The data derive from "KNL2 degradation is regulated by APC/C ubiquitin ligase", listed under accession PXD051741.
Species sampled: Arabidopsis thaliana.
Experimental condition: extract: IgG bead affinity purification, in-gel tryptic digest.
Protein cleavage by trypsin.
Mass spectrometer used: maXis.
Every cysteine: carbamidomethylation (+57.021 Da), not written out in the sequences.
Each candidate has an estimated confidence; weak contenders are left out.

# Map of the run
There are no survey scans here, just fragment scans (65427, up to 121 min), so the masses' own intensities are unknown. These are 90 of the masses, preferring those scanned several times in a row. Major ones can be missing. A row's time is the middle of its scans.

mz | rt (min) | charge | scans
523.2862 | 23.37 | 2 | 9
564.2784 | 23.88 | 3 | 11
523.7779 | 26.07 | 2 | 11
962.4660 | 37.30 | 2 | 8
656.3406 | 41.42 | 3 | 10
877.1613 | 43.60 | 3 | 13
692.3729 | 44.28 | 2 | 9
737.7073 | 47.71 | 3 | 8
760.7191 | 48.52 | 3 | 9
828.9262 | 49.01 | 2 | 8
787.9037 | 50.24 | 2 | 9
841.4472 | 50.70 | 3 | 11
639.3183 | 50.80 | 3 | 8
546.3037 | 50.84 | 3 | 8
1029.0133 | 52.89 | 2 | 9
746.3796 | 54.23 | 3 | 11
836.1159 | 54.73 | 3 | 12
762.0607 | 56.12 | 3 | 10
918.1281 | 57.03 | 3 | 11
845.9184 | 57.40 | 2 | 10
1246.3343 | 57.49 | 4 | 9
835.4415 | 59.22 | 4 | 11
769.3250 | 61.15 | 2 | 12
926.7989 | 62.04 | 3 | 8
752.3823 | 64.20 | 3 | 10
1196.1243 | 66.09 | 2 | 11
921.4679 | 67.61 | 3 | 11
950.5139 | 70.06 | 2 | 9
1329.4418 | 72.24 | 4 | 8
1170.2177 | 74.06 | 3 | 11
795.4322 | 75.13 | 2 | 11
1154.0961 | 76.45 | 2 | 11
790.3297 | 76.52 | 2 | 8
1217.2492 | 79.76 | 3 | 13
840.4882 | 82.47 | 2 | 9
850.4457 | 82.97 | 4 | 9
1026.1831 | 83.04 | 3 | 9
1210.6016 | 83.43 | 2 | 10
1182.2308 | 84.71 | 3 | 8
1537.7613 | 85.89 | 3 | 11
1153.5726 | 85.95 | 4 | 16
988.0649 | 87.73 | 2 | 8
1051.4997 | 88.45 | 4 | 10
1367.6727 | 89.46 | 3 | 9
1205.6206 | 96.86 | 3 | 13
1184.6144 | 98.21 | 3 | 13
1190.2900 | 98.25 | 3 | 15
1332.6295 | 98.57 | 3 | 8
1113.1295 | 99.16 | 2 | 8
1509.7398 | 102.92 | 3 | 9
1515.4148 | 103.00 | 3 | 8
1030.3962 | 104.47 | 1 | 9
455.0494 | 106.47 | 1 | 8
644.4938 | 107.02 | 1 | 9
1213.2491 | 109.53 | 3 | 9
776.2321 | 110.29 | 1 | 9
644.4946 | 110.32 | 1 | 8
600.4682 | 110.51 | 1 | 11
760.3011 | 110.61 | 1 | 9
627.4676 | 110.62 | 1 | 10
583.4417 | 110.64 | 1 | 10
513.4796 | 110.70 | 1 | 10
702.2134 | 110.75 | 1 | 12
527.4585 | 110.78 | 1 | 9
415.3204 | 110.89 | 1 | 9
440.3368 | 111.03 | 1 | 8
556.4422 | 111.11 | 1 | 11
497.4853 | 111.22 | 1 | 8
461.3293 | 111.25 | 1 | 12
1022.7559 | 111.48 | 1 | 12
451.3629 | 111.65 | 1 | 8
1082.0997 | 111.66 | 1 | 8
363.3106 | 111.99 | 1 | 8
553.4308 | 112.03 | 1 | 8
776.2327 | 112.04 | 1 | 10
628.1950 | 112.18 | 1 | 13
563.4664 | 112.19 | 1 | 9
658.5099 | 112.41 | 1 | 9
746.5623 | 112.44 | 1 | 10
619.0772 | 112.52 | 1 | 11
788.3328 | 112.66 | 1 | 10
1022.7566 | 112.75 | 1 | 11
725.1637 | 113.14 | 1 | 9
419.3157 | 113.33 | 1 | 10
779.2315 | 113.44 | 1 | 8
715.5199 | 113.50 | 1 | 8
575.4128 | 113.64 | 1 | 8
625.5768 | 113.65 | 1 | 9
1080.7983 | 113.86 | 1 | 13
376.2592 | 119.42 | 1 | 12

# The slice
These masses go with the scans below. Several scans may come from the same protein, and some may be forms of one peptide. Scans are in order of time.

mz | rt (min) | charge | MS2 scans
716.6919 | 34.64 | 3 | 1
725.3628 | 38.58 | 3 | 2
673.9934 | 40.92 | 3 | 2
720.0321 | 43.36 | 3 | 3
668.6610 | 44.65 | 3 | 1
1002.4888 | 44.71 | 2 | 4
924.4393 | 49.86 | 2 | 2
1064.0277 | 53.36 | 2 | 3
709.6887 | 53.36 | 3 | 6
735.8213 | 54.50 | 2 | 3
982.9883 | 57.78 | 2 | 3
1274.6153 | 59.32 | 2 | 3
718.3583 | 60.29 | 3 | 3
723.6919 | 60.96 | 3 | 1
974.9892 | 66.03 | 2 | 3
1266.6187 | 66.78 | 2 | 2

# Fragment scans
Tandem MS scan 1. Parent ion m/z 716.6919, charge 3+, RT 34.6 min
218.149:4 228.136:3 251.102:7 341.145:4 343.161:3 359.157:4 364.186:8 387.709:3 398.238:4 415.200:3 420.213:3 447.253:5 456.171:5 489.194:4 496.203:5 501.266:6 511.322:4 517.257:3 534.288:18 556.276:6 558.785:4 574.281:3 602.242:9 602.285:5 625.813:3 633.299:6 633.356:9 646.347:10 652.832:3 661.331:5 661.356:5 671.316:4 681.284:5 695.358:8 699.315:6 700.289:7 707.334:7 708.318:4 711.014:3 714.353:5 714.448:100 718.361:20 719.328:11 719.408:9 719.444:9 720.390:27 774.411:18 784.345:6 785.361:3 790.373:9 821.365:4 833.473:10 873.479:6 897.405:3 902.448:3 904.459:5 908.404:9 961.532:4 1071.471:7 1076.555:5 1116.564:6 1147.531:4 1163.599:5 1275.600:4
Ranking:
* KGM(+15.99)SQLELEDQVQDDLKR [fairly confident]
What each peak is:
218.149 4 unassigned
228.136 3 unassigned
251.102 7 unassigned
341.145 4 unassigned
343.161 3 unassigned
359.157 4 unassigned
364.186 8 unassigned
387.709 3 y6++
398.238 4 unassigned
415.200 3 unassigned
420.213 3 unassigned
447.253 5 unassigned
456.171 5 unassigned
489.194 4 unassigned
496.203 5 unassigned
501.266 6 unassigned
511.322 4 unassigned
517.257 3 unassigned
534.288 18 unassigned
556.276 6 unassigned
558.785 4 y9++
574.281 3 unassigned
602.242 9 unassigned
602.285 5 unassigned
625.813 3 unassigned
633.299 6 unassigned
633.356 9 unassigned
646.347 10 y5
652.832 3 unassigned
661.331 5 b6
661.356 5 unassigned
671.316 4 unassigned
681.284 5 unassigned
695.358 8 precursor-CH4SO+++
699.315 6 unassigned
700.289 7 unassigned
707.334 7 unassigned
708.318 4 unassigned
711.014 3 precursor-NH3+++
714.353 5 unassigned
714.448 100 unassigned
718.361 20 unassigned
719.328 11 unassigned
719.408 9 unassigned
719.444 9 unassigned
720.390 27 unassigned
774.411 18 y6
784.345 6 unassigned
785.361 3 unassigned
790.373 9 b7
821.365 4 unassigned
833.473 10 unassigned
873.479 6 y7
897.405 3 unassigned
902.448 3 unassigned
904.459 5 unassigned
908.404 9 unassigned
961.532 4 unassigned
1071.471 7 unassigned
1076.555 5 unassigned
1116.564 6 y9
1147.531 4 b10
1163.599 5 unassigned
1275.600 4 unassigned

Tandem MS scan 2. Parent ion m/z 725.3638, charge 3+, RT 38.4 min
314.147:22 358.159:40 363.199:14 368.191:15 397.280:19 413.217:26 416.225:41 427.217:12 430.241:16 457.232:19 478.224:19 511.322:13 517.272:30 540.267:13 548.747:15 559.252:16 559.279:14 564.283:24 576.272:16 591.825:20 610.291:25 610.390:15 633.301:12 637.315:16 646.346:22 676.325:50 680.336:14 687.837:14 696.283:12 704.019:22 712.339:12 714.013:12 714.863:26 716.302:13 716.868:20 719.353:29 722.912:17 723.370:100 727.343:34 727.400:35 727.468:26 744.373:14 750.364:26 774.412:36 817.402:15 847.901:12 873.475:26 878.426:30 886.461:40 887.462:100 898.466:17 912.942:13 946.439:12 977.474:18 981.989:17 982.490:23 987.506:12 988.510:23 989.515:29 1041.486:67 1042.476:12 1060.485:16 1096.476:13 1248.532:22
Ranking: no confident match

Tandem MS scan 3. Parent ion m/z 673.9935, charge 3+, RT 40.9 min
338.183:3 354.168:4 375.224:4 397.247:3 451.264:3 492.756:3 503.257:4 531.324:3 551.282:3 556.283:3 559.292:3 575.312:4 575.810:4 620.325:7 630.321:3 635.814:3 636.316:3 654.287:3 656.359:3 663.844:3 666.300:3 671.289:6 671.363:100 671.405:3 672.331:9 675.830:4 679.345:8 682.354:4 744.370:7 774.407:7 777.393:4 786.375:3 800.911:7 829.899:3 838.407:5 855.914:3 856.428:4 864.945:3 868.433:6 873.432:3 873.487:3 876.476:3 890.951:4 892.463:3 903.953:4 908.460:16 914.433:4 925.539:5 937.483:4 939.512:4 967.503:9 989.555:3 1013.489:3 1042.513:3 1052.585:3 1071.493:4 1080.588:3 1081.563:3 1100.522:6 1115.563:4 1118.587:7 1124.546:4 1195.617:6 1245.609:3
Ranking:
* GM(+15.99)SQLELEDQVQDDLKR [confident]
What each peak is:
338.183 3 unassigned
354.168 4 unassigned
375.224 4 unassigned
397.247 3 unassigned
451.264 3 unassigned
492.756 3 y8-NH3++
503.257 4 unassigned
531.324 3 y4
551.282 3 unassigned
556.283 3 unassigned
559.292 3 unassigned
575.312 4 unassigned
575.810 4 unassigned
620.325 7 unassigned
630.321 3 unassigned
635.814 3 unassigned
636.316 3 unassigned
654.287 3 unassigned
656.359 3 unassigned
663.844 3 unassigned
666.300 3 unassigned
671.289 6 unassigned
671.363 100 unassigned
671.405 3 unassigned
672.331 9 unassigned
675.830 4 unassigned
679.345 8 unassigned
682.354 4 unassigned
744.370 7 y12++
774.407 7 y6
777.393 4 unassigned
786.375 3 unassigned
800.911 7 y13++
829.899 3 unassigned
838.407 5 unassigned
855.914 3 unassigned
856.428 4 y14-NH3++
864.945 3 y14++
868.433 6 unassigned
873.432 3 unassigned
873.487 3 y7
876.476 3 unassigned
890.951 4 unassigned
892.463 3 unassigned
903.953 4 unassigned
908.460 16 y15++
914.433 4 b16-H2O++
925.539 5 unassigned
937.483 4 unassigned
939.512 4 unassigned
967.503 9 unassigned
989.555 3 unassigned
1013.489 3 unassigned
1042.513 3 unassigned
1052.585 3 unassigned
1071.493 4 unassigned
1080.588 3 unassigned
1081.563 3 unassigned
1100.522 6 unassigned
1115.563 4 unassigned
1118.587 7 unassigned
1124.546 4 unassigned
1195.617 6 unassigned
1245.609 3 y10

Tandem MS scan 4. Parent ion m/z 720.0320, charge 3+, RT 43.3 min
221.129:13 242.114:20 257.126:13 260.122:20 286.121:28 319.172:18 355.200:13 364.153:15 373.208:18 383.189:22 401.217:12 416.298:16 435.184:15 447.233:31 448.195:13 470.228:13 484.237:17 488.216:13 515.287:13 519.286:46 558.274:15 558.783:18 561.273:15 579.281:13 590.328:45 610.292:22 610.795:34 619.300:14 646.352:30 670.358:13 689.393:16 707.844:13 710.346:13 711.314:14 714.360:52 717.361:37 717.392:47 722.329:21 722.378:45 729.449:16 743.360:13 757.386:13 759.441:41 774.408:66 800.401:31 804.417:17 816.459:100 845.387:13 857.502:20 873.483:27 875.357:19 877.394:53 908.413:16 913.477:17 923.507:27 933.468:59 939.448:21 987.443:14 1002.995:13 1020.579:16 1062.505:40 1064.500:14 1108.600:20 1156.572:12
Ranking: none found

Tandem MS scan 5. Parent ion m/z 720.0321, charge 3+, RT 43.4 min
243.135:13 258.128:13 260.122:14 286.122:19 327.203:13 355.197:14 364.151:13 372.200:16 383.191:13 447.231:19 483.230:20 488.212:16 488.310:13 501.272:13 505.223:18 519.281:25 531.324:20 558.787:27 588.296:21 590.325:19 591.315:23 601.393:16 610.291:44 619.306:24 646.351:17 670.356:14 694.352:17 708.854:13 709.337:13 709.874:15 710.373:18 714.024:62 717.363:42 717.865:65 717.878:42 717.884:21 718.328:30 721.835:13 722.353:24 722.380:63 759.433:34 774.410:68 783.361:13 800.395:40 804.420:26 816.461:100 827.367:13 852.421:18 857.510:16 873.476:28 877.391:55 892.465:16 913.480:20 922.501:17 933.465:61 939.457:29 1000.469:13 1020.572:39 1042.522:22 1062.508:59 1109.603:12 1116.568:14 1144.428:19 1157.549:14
Ranking: not identified

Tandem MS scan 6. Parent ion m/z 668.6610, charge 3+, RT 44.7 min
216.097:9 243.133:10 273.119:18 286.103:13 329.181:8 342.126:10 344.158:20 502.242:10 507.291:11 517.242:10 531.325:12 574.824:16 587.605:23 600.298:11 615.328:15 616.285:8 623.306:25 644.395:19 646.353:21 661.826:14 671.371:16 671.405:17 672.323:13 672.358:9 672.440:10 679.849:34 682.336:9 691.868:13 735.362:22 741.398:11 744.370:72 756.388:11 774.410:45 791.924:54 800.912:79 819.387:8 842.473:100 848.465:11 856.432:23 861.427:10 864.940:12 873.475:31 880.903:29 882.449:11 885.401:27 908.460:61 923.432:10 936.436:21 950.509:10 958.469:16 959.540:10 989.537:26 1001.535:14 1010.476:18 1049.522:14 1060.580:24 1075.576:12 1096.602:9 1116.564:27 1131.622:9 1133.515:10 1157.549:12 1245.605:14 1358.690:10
Relative to scan 3, this peptide measures about 16.00 Da lighter. Recurring here: that scan's y4, y6, y7, y10, y12++, y13++, y14++ and y15++.
Ranking:
* GMSQLELEDQVQDDLKR [confident]
What each peak is:
216.097 9 internal SQ
243.133 10 internal LE
273.119 18 unassigned
286.103 13 unassigned
329.181 8 internal SQL
342.126 10 unassigned
344.158 20 unassigned
502.242 10 unassigned
507.291 11 unassigned
517.242 10 b5
531.325 12 y4
574.824 16 unassigned
587.605 23 unassigned
600.298 11 unassigned
615.328 15 unassigned
616.285 8 unassigned
623.306 25 y10++
644.395 19 unassigned
646.353 21 y5
661.826 14 unassigned
671.371 16 unassigned
671.405 17 unassigned
672.323 13 unassigned
672.358 9 unassigned
672.440 10 unassigned
679.849 34 y11++
682.336 9 unassigned
691.868 13 unassigned
735.362 22 y12-H2O++
741.398 11 unassigned
744.370 72 y12++
756.388 11 unassigned
774.410 45 y6
791.924 54 unassigned
800.912 79 y13++
819.387 8 unassigned
842.473 100 unassigned
848.465 11 unassigned
856.432 23 y14-NH3++
861.427 10 unassigned
864.940 12 y14++
873.475 31 y7
880.903 29 unassigned
882.449 11 unassigned
885.401 27 unassigned
908.460 61 y15++
923.432 10 unassigned
936.436 21 unassigned
950.509 10 unassigned
958.469 16 unassigned
959.540 10 unassigned
989.537 26 unassigned
1001.535 14 y8
1010.476 18 unassigned
1049.522 14 unassigned
1060.580 24 unassigned
1075.576 12 unassigned
1096.602 9 unassigned
1116.564 27 y9
1131.622 9 unassigned
1133.515 10 unassigned
1157.549 12 unassigned
1245.605 14 y10
1358.690 10 y11

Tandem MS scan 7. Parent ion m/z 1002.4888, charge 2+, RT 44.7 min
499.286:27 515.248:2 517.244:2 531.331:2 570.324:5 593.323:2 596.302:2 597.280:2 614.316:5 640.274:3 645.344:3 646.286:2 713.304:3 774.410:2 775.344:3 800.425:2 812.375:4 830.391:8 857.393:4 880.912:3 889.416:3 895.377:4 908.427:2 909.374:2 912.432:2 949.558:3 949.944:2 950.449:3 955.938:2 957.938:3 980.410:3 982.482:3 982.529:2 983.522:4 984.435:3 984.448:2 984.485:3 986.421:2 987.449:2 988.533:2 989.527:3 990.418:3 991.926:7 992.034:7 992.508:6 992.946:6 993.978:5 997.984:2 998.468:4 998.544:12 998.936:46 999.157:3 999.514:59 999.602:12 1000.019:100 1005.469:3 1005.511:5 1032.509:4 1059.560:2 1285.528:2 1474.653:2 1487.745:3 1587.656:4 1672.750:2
Compared with scan 1, this peptide measures about 144.09 Da lighter. Shared peaks include scan 1's y6. Shifted by that mass: that scan's b6 to 517.244 (b5 here), b7 to 646.286 (b6 here).
Ranking:
* GMSQLELEDQVQDDLKR [fairly confident]
What each peak is:
499.286 27 unassigned
515.248 2 unassigned
517.244 2 b5
531.331 2 unassigned
570.324 5 unassigned
593.323 2 unassigned
596.302 2 unassigned
597.280 2 unassigned
614.316 5 unassigned
640.274 3 unassigned
645.344 3 unassigned
646.286 2 b6
713.304 3 unassigned
774.410 2 y6
775.344 3 unassigned
800.425 2 unassigned
812.375 4 unassigned
830.391 8 unassigned
857.393 4 unassigned
880.912 3 unassigned
889.416 3 unassigned
895.377 4 unassigned
908.427 2 unassigned
909.374 2 unassigned
912.432 2 unassigned
949.558 3 unassigned
949.944 2 unassigned
950.449 3 unassigned
955.938 2 unassigned
957.938 3 unassigned
980.410 3 unassigned
982.482 3 unassigned
982.529 2 unassigned
983.522 4 y8-H2O
984.435 3 unassigned
984.448 2 unassigned
984.485 3 unassigned
986.421 2 b9-NH3
987.449 2 unassigned
988.533 2 unassigned
989.527 3 unassigned
990.418 3 unassigned
991.926 7 unassigned
992.034 7 unassigned
992.508 6 unassigned
992.946 6 unassigned
993.978 5 precursor-NH3++
997.984 2 unassigned
998.468 4 unassigned
998.544 12 unassigned
998.936 46 unassigned
999.157 3 unassigned
999.514 59 unassigned
999.602 12 unassigned
1000.019 100 unassigned
1005.469 3 unassigned
1005.511 5 unassigned
1032.509 4 unassigned
1059.560 2 unassigned
1285.528 2 unassigned
1474.653 2 unassigned
1487.745 3 y12
1587.656 4 unassigned
1672.750 2 unassigned

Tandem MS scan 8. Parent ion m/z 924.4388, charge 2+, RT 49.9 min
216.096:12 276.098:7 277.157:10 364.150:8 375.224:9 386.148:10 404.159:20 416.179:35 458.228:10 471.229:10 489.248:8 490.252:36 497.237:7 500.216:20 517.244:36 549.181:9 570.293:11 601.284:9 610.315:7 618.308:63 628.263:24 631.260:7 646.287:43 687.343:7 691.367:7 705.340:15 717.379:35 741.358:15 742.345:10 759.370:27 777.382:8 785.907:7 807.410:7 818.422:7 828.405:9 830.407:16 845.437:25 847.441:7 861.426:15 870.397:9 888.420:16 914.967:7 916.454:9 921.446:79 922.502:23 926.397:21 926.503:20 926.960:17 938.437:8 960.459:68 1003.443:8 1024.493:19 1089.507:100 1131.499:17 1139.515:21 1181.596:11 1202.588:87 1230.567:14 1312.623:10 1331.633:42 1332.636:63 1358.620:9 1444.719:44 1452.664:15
Against scan 6, the neutral mass is about 156.10 Da lighter. Recurring here: that scan's b5. Moved by the same mass: scan 6's y4 to 375.224 (y3 here), y5 to 490.252 (y4 here), y6 to 618.308 (y5 here), y7 to 717.379 (y6 here), y8 to 845.437 (y7 here).
Ranking:
* GMSQLELEDQVQDDLK [confident]
What each peak is:
216.096 12 internal SQ
276.098 7 b3
277.157 10 unassigned
364.150 8 unassigned
375.224 9 y3
386.148 10 b4-H2O
404.159 20 b4
416.179 35 unassigned
458.228 10 internal SQLE
471.229 10 unassigned
489.248 8 a5
490.252 36 y4
497.237 7 unassigned
500.216 20 b5-NH3
517.244 36 b5
549.181 9 unassigned
570.293 11 unassigned
601.284 9 y5-NH3
610.315 7 unassigned
618.308 63 y5
628.263 24 unassigned
631.260 7 unassigned
646.287 43 b6
687.343 7 unassigned
691.367 7 unassigned
705.340 15 unassigned
717.379 35 y6
741.358 15 b7-H2O
742.345 10 b7-NH3
759.370 27 b7
777.382 8 unassigned
785.907 7 unassigned
807.410 7 unassigned
818.422 7 unassigned
828.405 9 y7-NH3
830.407 16 y14++
845.437 25 y7
847.441 7 unassigned
861.426 15 unassigned
870.397 9 b8-H2O
888.420 16 b8
914.967 7 unassigned
916.454 9 unassigned
921.446 79 unassigned
922.502 23 unassigned
926.397 21 unassigned
926.503 20 unassigned
926.960 17 unassigned
938.437 8 unassigned
960.459 68 y8
1003.443 8 b9
1024.493 19 unassigned
1089.507 100 y9
1131.499 17 b10
1139.515 21 unassigned
1181.596 11 unassigned
1202.588 87 y10
1230.567 14 b11
1312.623 10 unassigned
1331.633 42 y11
1332.636 63 y11 isotope
1358.620 9 b12
1444.719 44 y12
1452.664 15 unassigned

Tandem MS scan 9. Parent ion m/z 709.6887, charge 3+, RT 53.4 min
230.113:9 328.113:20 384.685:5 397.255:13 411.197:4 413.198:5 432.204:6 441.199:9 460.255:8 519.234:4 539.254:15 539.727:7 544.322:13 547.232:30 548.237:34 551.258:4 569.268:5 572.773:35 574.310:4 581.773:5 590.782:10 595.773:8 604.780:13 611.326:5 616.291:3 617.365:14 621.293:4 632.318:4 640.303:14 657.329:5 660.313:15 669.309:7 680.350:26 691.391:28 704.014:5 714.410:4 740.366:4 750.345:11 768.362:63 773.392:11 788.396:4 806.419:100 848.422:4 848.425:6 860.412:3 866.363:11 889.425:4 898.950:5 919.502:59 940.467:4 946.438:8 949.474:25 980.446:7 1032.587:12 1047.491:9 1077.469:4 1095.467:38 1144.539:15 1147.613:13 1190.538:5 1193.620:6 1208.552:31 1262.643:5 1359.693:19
Ranking:
* TQTTHAQPDDLIDFFHLK [confident]
What each peak is:
230.113 9 b2
328.113 20 internal PDD
384.685 5 b7++
397.255 13 y3
411.197 4 internal TTHA
413.198 5 unassigned
432.204 6 b4
441.199 9 internal PDDL
460.255 8 y7++
519.234 4 unassigned
539.254 15 unassigned
539.727 7 b10-NH3++
544.322 13 y4
547.232 30 internal DFFH
548.237 34 b10++
551.258 4 b5-H2O
569.268 5 b5
572.773 35 unassigned
574.310 4 y9++
581.773 5 unassigned
590.782 10 unassigned
595.773 8 b11-H2O++
604.780 13 b11++
611.326 5 unassigned
616.291 3 unassigned
617.365 14 unassigned
621.293 4 unassigned
632.318 4 unassigned
640.303 14 b6
657.329 5 unassigned
660.313 15 unassigned
669.309 7 internal PDDLID
680.350 26 y11++
691.391 28 y5
704.014 5 precursor-NH3+++
714.410 4 unassigned
740.366 4 a7
750.345 11 b7-H2O
768.362 63 b7
773.392 11 unassigned
788.396 4 unassigned
806.419 100 y6
848.422 4 unassigned
848.425 6 y14++
860.412 3 unassigned
866.363 11 unassigned
889.425 4 unassigned
898.950 5 y15++
919.502 59 y7
940.467 4 y16-H2O++
946.438 8 unassigned
949.474 25 y16++
980.446 7 b9
1032.587 12 y8
1047.491 9 unassigned
1077.469 4 unassigned
1095.467 38 b10
1144.539 15 unassigned
1147.613 13 y9
1190.538 5 b11-H2O
1193.620 6 unassigned
1208.552 31 b11
1262.643 5 y10
1359.693 19 y11

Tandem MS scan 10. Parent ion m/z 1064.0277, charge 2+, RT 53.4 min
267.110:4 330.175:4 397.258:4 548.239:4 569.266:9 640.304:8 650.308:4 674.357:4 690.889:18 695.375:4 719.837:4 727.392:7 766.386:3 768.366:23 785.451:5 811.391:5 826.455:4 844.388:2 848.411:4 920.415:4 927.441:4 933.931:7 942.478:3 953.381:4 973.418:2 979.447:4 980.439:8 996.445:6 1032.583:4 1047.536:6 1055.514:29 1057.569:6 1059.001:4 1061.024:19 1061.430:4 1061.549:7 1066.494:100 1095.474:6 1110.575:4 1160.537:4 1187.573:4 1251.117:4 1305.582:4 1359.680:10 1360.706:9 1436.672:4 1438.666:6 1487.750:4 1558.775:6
Same neutral mass as scan 9, in a different charge state and at about the same time. Shared peaks include scan 9's b6, b7, b9, b10, b10++, y3, y8 and y11.
Ranking:
* TQTTHAQPDDLIDFFHLK [fairly confident]
What each peak is:
267.110 4 unassigned
330.175 4 unassigned
397.258 4 y3
548.239 4 b10++
569.266 9 b5
640.304 8 b6
650.308 4 unassigned
674.357 4 y5-NH3
690.889 18 unassigned
695.375 4 unassigned
719.837 4 unassigned
727.392 7 unassigned
766.386 3 unassigned
768.366 23 b7
785.451 5 unassigned
811.391 5 unassigned
826.455 4 unassigned
844.388 2 unassigned
848.411 4 unassigned
920.415 4 unassigned
927.441 4 unassigned
933.931 7 unassigned
942.478 3 unassigned
953.381 4 unassigned
973.418 2 unassigned
979.447 4 unassigned
980.439 8 b9
996.445 6 unassigned
1032.583 4 y8
1047.536 6 unassigned
1055.514 29 precursor-NH3++
1057.569 6 unassigned
1059.001 4 unassigned
1061.024 19 unassigned
1061.430 4 unassigned
1061.549 7 unassigned
1066.494 100 unassigned
1095.474 6 b10
1110.575 4 unassigned
1160.537 4 unassigned
1187.573 4 unassigned
1251.117 4 unassigned
1305.582 4 unassigned
1359.680 10 y11
1360.706 9 unassigned
1436.672 4 b13
1438.666 6 unassigned
1487.750 4 y12
1558.775 6 y13

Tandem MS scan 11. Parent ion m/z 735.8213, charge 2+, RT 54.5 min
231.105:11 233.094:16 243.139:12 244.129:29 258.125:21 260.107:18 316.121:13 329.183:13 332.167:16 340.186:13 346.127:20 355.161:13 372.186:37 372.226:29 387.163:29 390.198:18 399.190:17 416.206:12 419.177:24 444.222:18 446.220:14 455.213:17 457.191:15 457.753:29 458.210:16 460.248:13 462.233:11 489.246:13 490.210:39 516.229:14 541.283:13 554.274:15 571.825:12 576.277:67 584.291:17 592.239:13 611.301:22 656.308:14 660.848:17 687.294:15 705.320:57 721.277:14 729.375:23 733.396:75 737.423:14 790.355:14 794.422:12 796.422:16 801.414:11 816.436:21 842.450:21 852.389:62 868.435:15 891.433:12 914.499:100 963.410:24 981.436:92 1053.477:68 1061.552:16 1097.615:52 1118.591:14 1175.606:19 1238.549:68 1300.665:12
Ranking:
* TMWAEFEWENK [confident]
What each peak is:
231.105 11 unassigned
233.094 16 b2
243.139 12 unassigned
244.129 29 y2-NH3
258.125 21 unassigned
260.107 18 unassigned
316.121 13 unassigned
329.183 13 unassigned
332.167 16 unassigned
340.186 13 unassigned
346.127 20 unassigned
355.161 13 unassigned
372.186 37 y3-H2O
372.226 29 unassigned
387.163 29 unassigned
390.198 18 y3
399.190 17 unassigned
416.206 12 unassigned
419.177 24 b3
444.222 18 unassigned
446.220 14 unassigned
455.213 17 unassigned
457.191 15 unassigned
457.753 29 unassigned
458.210 16 unassigned
460.248 13 unassigned
462.233 11 unassigned
489.246 13 unassigned
490.210 39 b4
516.229 14 unassigned
541.283 13 unassigned
554.274 15 unassigned
571.825 12 unassigned
576.277 67 y4
584.291 17 unassigned
592.239 13 internal EFEW
611.301 22 unassigned
656.308 14 unassigned
660.848 17 unassigned
687.294 15 unassigned
705.320 57 y5
721.277 14 unassigned
729.375 23 unassigned
733.396 75 unassigned
737.423 14 unassigned
790.355 14 unassigned
794.422 12 unassigned
796.422 16 unassigned
801.414 11 unassigned
816.436 21 unassigned
842.450 21 unassigned
852.389 62 y6
868.435 15 unassigned
891.433 12 unassigned
914.499 100 unassigned
963.410 24 y7-H2O
981.436 92 y7
1053.477 68 unassigned
1061.552 16 unassigned
1097.615 52 unassigned
1118.591 14 unassigned
1175.606 19 unassigned
1238.549 68 y9
1300.665 12 unassigned

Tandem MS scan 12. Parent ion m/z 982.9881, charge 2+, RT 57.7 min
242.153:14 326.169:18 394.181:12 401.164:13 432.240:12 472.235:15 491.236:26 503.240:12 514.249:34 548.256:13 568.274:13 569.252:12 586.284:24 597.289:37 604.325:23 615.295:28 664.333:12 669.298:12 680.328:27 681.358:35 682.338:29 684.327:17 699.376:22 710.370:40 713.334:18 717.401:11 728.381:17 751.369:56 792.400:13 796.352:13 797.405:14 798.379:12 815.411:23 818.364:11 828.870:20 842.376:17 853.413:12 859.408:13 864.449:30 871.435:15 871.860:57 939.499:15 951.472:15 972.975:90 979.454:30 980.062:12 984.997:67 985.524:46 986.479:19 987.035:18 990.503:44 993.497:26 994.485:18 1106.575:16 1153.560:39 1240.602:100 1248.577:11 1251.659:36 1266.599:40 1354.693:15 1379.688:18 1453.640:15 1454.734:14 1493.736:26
Ranking:
* ETLQNLCLELATM(+15.99)GDLK [confident]
What each peak is:
242.153 14 unassigned
326.169 18 b3-H2O
394.181 12 unassigned
401.164 13 unassigned
432.240 12 y4
472.235 15 b4
491.236 26 unassigned
503.240 12 unassigned
514.249 34 unassigned
548.256 13 unassigned
568.274 13 b5-H2O
569.252 12 b5-NH3
586.284 24 b5
597.289 37 unassigned
604.325 23 unassigned
615.295 28 unassigned
664.333 12 unassigned
669.298 12 unassigned
680.328 27 y6
681.358 35 b6-H2O
682.338 29 b6-NH3
684.327 17 unassigned
699.376 22 b6
710.370 40 unassigned
713.334 18 unassigned
717.401 11 unassigned
728.381 17 unassigned
751.369 56 y7
792.400 13 unassigned
796.352 13 unassigned
797.405 14 unassigned
798.379 12 unassigned
815.411 23 unassigned
818.364 11 unassigned
828.870 20 unassigned
842.376 17 b7-NH3
853.413 12 unassigned
859.408 13 b7
864.449 30 y8
871.435 15 unassigned
871.860 57 unassigned
939.499 15 unassigned
951.472 15 unassigned
972.975 90 unassigned
979.454 30 unassigned
980.062 12 unassigned
984.997 67 unassigned
985.524 46 unassigned
986.479 19 unassigned
987.035 18 unassigned
990.503 44 unassigned
993.497 26 y9
994.485 18 unassigned
1106.575 16 y10
1153.560 39 unassigned
1240.602 100 unassigned
1248.577 11 y11-H2O
1251.659 36 unassigned
1266.599 40 y11
1354.693 15 unassigned
1379.688 18 y12
1453.640 15 unassigned
1454.734 14 unassigned
1493.736 26 y13

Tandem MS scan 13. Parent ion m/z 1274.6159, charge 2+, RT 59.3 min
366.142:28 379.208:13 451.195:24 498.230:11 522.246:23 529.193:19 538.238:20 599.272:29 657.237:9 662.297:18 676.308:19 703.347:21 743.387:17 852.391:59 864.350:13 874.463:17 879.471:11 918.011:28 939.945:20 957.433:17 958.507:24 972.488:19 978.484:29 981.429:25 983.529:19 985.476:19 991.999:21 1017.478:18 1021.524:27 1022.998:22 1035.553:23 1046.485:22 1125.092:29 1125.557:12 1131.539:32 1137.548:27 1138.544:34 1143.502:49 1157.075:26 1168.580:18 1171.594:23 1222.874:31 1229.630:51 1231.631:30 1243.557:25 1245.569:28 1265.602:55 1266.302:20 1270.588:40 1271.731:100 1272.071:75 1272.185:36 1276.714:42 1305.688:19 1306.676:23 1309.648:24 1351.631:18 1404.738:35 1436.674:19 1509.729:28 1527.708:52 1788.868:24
Ranking:
* VSSTETGVIFGNIVYETSNVM(+15.99)ER [fairly confident]
What each peak is:
366.142 28 unassigned
379.208 13 unassigned
451.195 24 y3
498.230 11 unassigned
522.246 23 unassigned
529.193 19 unassigned
538.238 20 unassigned
599.272 29 unassigned
657.237 9 unassigned
662.297 18 b7
676.308 19 unassigned
703.347 21 unassigned
743.387 17 unassigned
852.391 59 y7
864.350 13 unassigned
874.463 17 b9
879.471 11 unassigned
918.011 28 unassigned
939.945 20 unassigned
957.433 17 unassigned
958.507 24 unassigned
972.488 19 y17++
978.484 29 unassigned
981.429 25 y8
983.529 19 unassigned
985.476 19 unassigned
991.999 21 unassigned
1017.478 18 unassigned
1021.524 27 b10
1022.998 22 y18++
1035.553 23 unassigned
1046.485 22 unassigned
1125.092 29 unassigned
1125.557 12 unassigned
1131.539 32 unassigned
1137.548 27 unassigned
1138.544 34 unassigned
1143.502 49 unassigned
1157.075 26 unassigned
1168.580 18 unassigned
1171.594 23 unassigned
1222.874 31 unassigned
1229.630 51 unassigned
1231.631 30 unassigned
1243.557 25 y10
1245.569 28 unassigned
1265.602 55 precursor-H2O++
1266.302 20 unassigned
1270.588 40 unassigned
1271.731 100 unassigned
1272.071 75 unassigned
1272.185 36 unassigned
1276.714 42 unassigned
1305.688 19 b13
1306.676 23 unassigned
1309.648 24 unassigned
1351.631 18 unassigned
1404.738 35 b14
1436.674 19 unassigned
1509.729 28 y13-H2O
1527.708 52 y13
1788.868 24 unassigned

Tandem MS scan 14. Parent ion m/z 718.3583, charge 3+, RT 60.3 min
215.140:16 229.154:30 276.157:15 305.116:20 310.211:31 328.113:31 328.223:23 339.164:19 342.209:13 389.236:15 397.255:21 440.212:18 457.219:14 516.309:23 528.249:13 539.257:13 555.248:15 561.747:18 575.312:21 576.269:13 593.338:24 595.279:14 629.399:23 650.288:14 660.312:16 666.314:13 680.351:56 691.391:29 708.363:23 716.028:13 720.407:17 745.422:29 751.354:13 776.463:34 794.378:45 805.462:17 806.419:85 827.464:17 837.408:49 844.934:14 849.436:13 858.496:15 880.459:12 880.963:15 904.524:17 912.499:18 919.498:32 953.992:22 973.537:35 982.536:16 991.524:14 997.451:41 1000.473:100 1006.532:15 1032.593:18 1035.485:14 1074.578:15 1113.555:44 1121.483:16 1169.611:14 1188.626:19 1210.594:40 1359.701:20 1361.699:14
Ranking:
* (+26.02)-TQTTHAQPDDLIDFFHLK [tentative]
What each peak is:
215.140 16 unassigned
229.154 30 unassigned
276.157 15 unassigned
305.116 20 unassigned
310.211 31 unassigned
328.113 31 internal PDD
328.223 23 unassigned
339.164 19 b3-H2O
342.209 13 unassigned
389.236 15 unassigned
397.255 21 y3
440.212 18 b4-H2O
457.219 14 unassigned
516.309 23 unassigned
528.249 13 unassigned
539.257 13 unassigned
555.248 15 unassigned
561.747 18 unassigned
575.312 21 unassigned
576.269 13 unassigned
593.338 24 unassigned
595.279 14 b5
629.399 23 unassigned
650.288 14 unassigned
660.312 16 unassigned
666.314 13 b6
680.351 56 y11++
691.391 29 y5
708.363 23 unassigned
716.028 13 unassigned
720.407 17 unassigned
745.422 29 unassigned
751.354 13 unassigned
776.463 34 unassigned
794.378 45 b7
805.462 17 unassigned
806.419 85 y6
827.464 17 unassigned
837.408 49 unassigned
844.934 14 unassigned
849.436 13 unassigned
858.496 15 unassigned
880.459 12 unassigned
880.963 15 unassigned
904.524 17 unassigned
912.499 18 unassigned
919.498 32 y7
953.992 22 unassigned
973.537 35 unassigned
982.536 16 unassigned
991.524 14 unassigned
997.451 41 unassigned
1000.473 100 unassigned
1006.532 15 unassigned
1032.593 18 y8
1035.485 14 unassigned
1074.578 15 unassigned
1113.555 44 unassigned
1121.483 16 b10
1169.611 14 unassigned
1188.626 19 unassigned
1210.594 40 unassigned
1359.701 20 y11
1361.699 14 unassigned

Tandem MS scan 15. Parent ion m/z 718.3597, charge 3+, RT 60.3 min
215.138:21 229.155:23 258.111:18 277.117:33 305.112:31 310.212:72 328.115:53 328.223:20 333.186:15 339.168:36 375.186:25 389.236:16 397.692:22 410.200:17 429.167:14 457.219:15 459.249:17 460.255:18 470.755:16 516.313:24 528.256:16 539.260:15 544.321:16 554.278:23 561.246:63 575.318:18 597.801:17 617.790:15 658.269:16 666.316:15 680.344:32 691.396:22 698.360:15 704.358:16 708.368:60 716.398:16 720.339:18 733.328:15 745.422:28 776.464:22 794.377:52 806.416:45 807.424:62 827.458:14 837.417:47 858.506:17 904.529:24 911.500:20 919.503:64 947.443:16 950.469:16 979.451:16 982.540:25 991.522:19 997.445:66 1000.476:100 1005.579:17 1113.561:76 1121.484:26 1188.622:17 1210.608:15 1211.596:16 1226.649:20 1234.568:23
Ranking:
* (+26.02)-TQTTHAQPDDLIDFFHLK [doubtful]
What each peak is:
215.138 21 unassigned
229.155 23 unassigned
258.111 18 unassigned
277.117 33 unassigned
305.112 31 unassigned
310.212 72 unassigned
328.115 53 internal PDD
328.223 20 unassigned
333.186 15 unassigned
339.168 36 b3-H2O
375.186 25 unassigned
389.236 16 unassigned
397.692 22 b7++
410.200 17 unassigned
429.167 14 unassigned
457.219 15 unassigned
459.249 17 unassigned
460.255 18 y7++
470.755 16 unassigned
516.313 24 unassigned
528.256 16 unassigned
539.260 15 unassigned
544.321 16 y4
554.278 23 internal PDDLI
561.246 63 b10++
575.318 18 unassigned
597.801 17 unassigned
617.790 15 b11++
658.269 16 unassigned
666.316 15 b6
680.344 32 y11++
691.396 22 y5
698.360 15 unassigned
704.358 16 unassigned
708.368 60 unassigned
716.398 16 unassigned
720.339 18 unassigned
733.328 15 unassigned
745.422 28 unassigned
776.464 22 unassigned
794.377 52 b7
806.416 45 y6
807.424 62 unassigned
827.458 14 unassigned
837.417 47 unassigned
858.506 17 unassigned
904.529 24 unassigned
911.500 20 unassigned
919.503 64 y7
947.443 16 b16++
950.469 16 unassigned
979.451 16 unassigned
982.540 25 unassigned
991.522 19 unassigned
997.445 66 unassigned
1000.476 100 unassigned
1005.579 17 unassigned
1113.561 76 unassigned
1121.484 26 b10
1188.622 17 unassigned
1210.608 15 unassigned
1211.596 16 unassigned
1226.649 20 unassigned
1234.568 23 b11

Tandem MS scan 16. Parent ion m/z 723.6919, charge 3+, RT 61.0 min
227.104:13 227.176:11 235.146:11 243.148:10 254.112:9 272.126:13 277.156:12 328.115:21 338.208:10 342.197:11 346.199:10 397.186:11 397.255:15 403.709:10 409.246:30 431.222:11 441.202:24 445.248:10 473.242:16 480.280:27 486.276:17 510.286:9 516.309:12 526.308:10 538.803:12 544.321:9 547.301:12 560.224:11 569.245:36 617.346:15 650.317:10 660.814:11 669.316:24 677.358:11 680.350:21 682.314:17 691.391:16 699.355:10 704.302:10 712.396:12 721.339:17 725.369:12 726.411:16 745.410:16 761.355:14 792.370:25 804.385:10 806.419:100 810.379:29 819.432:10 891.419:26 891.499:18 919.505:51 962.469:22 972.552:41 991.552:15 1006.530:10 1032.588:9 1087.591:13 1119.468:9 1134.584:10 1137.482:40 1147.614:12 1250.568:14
Relative to scan 9, the neutral mass is about 42.01 Da heavier. The peaks in common include that scan's y3, y4, y5, y6, y7, y8, y9 and y11++. Shifted by that mass, divided by the ion's charge: that scan's b2 to 272.126, b6 to 682.314, b7 to 810.379, b10 to 1137.482, b10++ to 569.245.
Ranking:
* (+42.01)-TQTTHAQPDDLIDFFHLK [fairly confident]
What each peak is:
227.104 13 unassigned
227.176 11 internal LI
235.146 11 unassigned
243.148 10 unassigned
254.112 9 b2-H2O
272.126 13 b2
277.156 12 unassigned
328.115 21 internal PDD
338.208 10 unassigned
342.197 11 unassigned
346.199 10 y5++
397.186 11 unassigned
397.255 15 y3
403.709 10 y6++
409.246 30 unassigned
431.222 11 unassigned
441.202 24 unassigned
445.248 10 unassigned
473.242 16 unassigned
480.280 27 unassigned
486.276 17 unassigned
510.286 9 unassigned
516.309 12 unassigned
526.308 10 unassigned
538.803 12 unassigned
544.321 9 y4
547.301 12 unassigned
560.224 11 unassigned
569.245 36 b10++
617.346 15 unassigned
650.317 10 unassigned
660.814 11 unassigned
669.316 24 unassigned
677.358 11 unassigned
680.350 21 y11++
682.314 17 b6
691.391 16 y5
699.355 10 unassigned
704.302 10 unassigned
712.396 12 unassigned
721.339 17 unassigned
725.369 12 unassigned
726.411 16 unassigned
745.410 16 unassigned
761.355 14 unassigned
792.370 25 b7-H2O
804.385 10 unassigned
806.419 100 y6
810.379 29 b7
819.432 10 unassigned
891.419 26 unassigned
891.499 18 unassigned
919.505 51 y7
962.469 22 unassigned
972.552 41 unassigned
991.552 15 unassigned
1006.530 10 unassigned
1032.588 9 y8
1087.591 13 unassigned
1119.468 9 b10-H2O
1134.584 10 unassigned
1137.482 40 b10
1147.614 12 y9
1250.568 14 b11

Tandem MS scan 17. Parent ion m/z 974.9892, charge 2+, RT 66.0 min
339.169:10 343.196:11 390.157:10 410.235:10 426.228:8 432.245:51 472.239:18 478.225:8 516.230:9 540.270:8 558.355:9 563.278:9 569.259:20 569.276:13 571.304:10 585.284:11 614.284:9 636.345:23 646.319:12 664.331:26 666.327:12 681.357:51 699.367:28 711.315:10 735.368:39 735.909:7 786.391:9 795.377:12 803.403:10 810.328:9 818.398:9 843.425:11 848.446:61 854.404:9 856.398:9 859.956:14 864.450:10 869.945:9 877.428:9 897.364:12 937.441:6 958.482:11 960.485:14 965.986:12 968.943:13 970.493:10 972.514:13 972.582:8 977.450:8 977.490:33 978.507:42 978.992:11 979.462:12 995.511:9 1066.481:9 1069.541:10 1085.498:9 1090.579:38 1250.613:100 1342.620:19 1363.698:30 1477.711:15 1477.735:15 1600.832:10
Relative to scan 12, the neutral mass is about 16.00 Da lighter. The peaks in common include that scan's b4, b6 and y4. Shifted by that mass: that scan's y6 to 664.331, y7 to 735.368, y8 to 848.446, y9 to 977.490, y10 to 1090.579.
Ranking:
* ETLQNLCLELATMGDLK [confident]
What each peak is:
339.169 10 unassigned
343.196 11 internal TLQ
390.157 10 unassigned
410.235 10 unassigned
426.228 8 unassigned
432.245 51 y4
472.239 18 b4
478.225 8 unassigned
516.230 9 unassigned
540.270 8 unassigned
558.355 9 unassigned
563.278 9 y5
569.259 20 b5-NH3
569.276 13 unassigned
571.304 10 unassigned
585.284 11 unassigned
614.284 9 unassigned
636.345 23 unassigned
646.319 12 y6-H2O
664.331 26 y6
666.327 12 unassigned
681.357 51 b6-H2O
699.367 28 b6
711.315 10 unassigned
735.368 39 y7
735.909 7 unassigned
786.391 9 unassigned
795.377 12 unassigned
803.403 10 y14++
810.328 9 unassigned
818.398 9 unassigned
843.425 11 unassigned
848.446 61 y8
854.404 9 unassigned
856.398 9 unassigned
859.956 14 y15++
864.450 10 unassigned
869.945 9 unassigned
877.428 9 unassigned
897.364 12 unassigned
937.441 6 unassigned
958.482 11 unassigned
960.485 14 unassigned
965.986 12 precursor-H2O++
968.943 13 unassigned
970.493 10 unassigned
972.514 13 unassigned
972.582 8 unassigned
977.450 8 unassigned
977.490 33 y9
978.507 42 unassigned
978.992 11 unassigned
979.462 12 unassigned
995.511 9 unassigned
1066.481 9 unassigned
1069.541 10 unassigned
1085.498 9 unassigned
1090.579 38 y10
1250.613 100 y11
1342.620 19 unassigned
1363.698 30 y12
1477.711 15 unassigned
1477.735 15 y13
1600.832 10 unassigned

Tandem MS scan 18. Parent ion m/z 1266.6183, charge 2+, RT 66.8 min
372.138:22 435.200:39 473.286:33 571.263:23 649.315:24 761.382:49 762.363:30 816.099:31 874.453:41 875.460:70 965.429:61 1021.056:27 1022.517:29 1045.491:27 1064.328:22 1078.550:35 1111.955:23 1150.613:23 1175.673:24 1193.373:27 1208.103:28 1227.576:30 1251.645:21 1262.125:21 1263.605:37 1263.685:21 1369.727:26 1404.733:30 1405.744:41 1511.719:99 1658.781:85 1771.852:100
Relative to scan 13, this peptide measures about 16.00 Da lighter. Shared peaks include that scan's b9 and b14. Shifted by that mass: that scan's y3 to 435.200, y8 to 965.429, y10 to 1227.576, y13 to 1511.719.
Ranking:
* VSSTETGVIFGNIVYETSNVMER [fairly confident]
What each peak is:
372.138 22 unassigned
435.200 39 y3
473.286 33 unassigned
571.263 23 unassigned
649.315 24 unassigned
761.382 49 b8
762.363 30 unassigned
816.099 31 unassigned
874.453 41 b9
875.460 70 unassigned
965.429 61 y8
1021.056 27 unassigned
1022.517 29 unassigned
1045.491 27 unassigned
1064.328 22 unassigned
1078.550 35 b11
1111.955 23 unassigned
1150.613 23 unassigned
1175.673 24 unassigned
1193.373 27 unassigned
1208.103 28 unassigned
1227.576 30 y10
1251.645 21 unassigned
1262.125 21 unassigned
1263.605 37 unassigned
1263.685 21 unassigned
1369.727 26 unassigned
1404.733 30 b14
1405.744 41 b14 isotope
1511.719 99 y13
1658.781 85 y14
1771.852 100 y15

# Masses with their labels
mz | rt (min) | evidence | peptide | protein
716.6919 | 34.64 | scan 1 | KGM(+15.99)SQLELEDQVQDDLKR | At4g31490 (or a close relative)
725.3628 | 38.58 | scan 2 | no label | -
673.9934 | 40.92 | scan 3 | GM(+15.99)SQLELEDQVQDDLKR | At4g31490 (or a close relative)
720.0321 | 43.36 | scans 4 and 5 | no label | -
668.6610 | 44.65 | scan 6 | GMSQLELEDQVQDDLKR | At4g31490 (or a close relative)
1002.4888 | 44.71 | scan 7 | GMSQLELEDQVQDDLKR | At4g31490 (or a close relative)
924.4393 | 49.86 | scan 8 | GMSQLELEDQVQDDLK | At4g31490 (or a close relative)
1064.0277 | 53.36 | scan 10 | TQTTHAQPDDLIDFFHLK | At4g31490 (or a close relative)
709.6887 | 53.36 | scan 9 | TQTTHAQPDDLIDFFHLK | At4g31490 (or a close relative)
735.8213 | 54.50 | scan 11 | TMWAEFEWENK | At4g31490 (or a close relative)
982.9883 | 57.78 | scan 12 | ETLQNLCLELATM(+15.99)GDLK | At4g31490 (or a close relative)
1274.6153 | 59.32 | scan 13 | VSSTETGVIFGNIVYETSNVM(+15.99)ER | At4g31490 (or a close relative)
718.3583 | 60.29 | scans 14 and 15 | (+26.02)-TQTTHAQPDDLIDFFHLK (only a guess) | At4g31490 (or a close relative), if the peptide is right
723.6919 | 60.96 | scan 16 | (+42.01)-TQTTHAQPDDLIDFFHLK | At4g31490 (or a close relative)
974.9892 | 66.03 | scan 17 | ETLQNLCLELATMGDLK | At4g31490 (or a close relative)
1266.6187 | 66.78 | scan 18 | VSSTETGVIFGNIVYETSNVMER | At4g31490 (or a close relative)

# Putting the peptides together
- Scans 1, 3, 6, 7, 8, 9, 10, 11, 12, 13, 16, 17 and 18: 7 peptides of Coatomer subunit beta-2 (At4g31490, Q9SV20). These scans cover residues 662-679, 682-699, 752-768, 792-814 and 842-852 of its 948 residues. Each could also come from a close relative. Scans 14 and 15 may belong here too.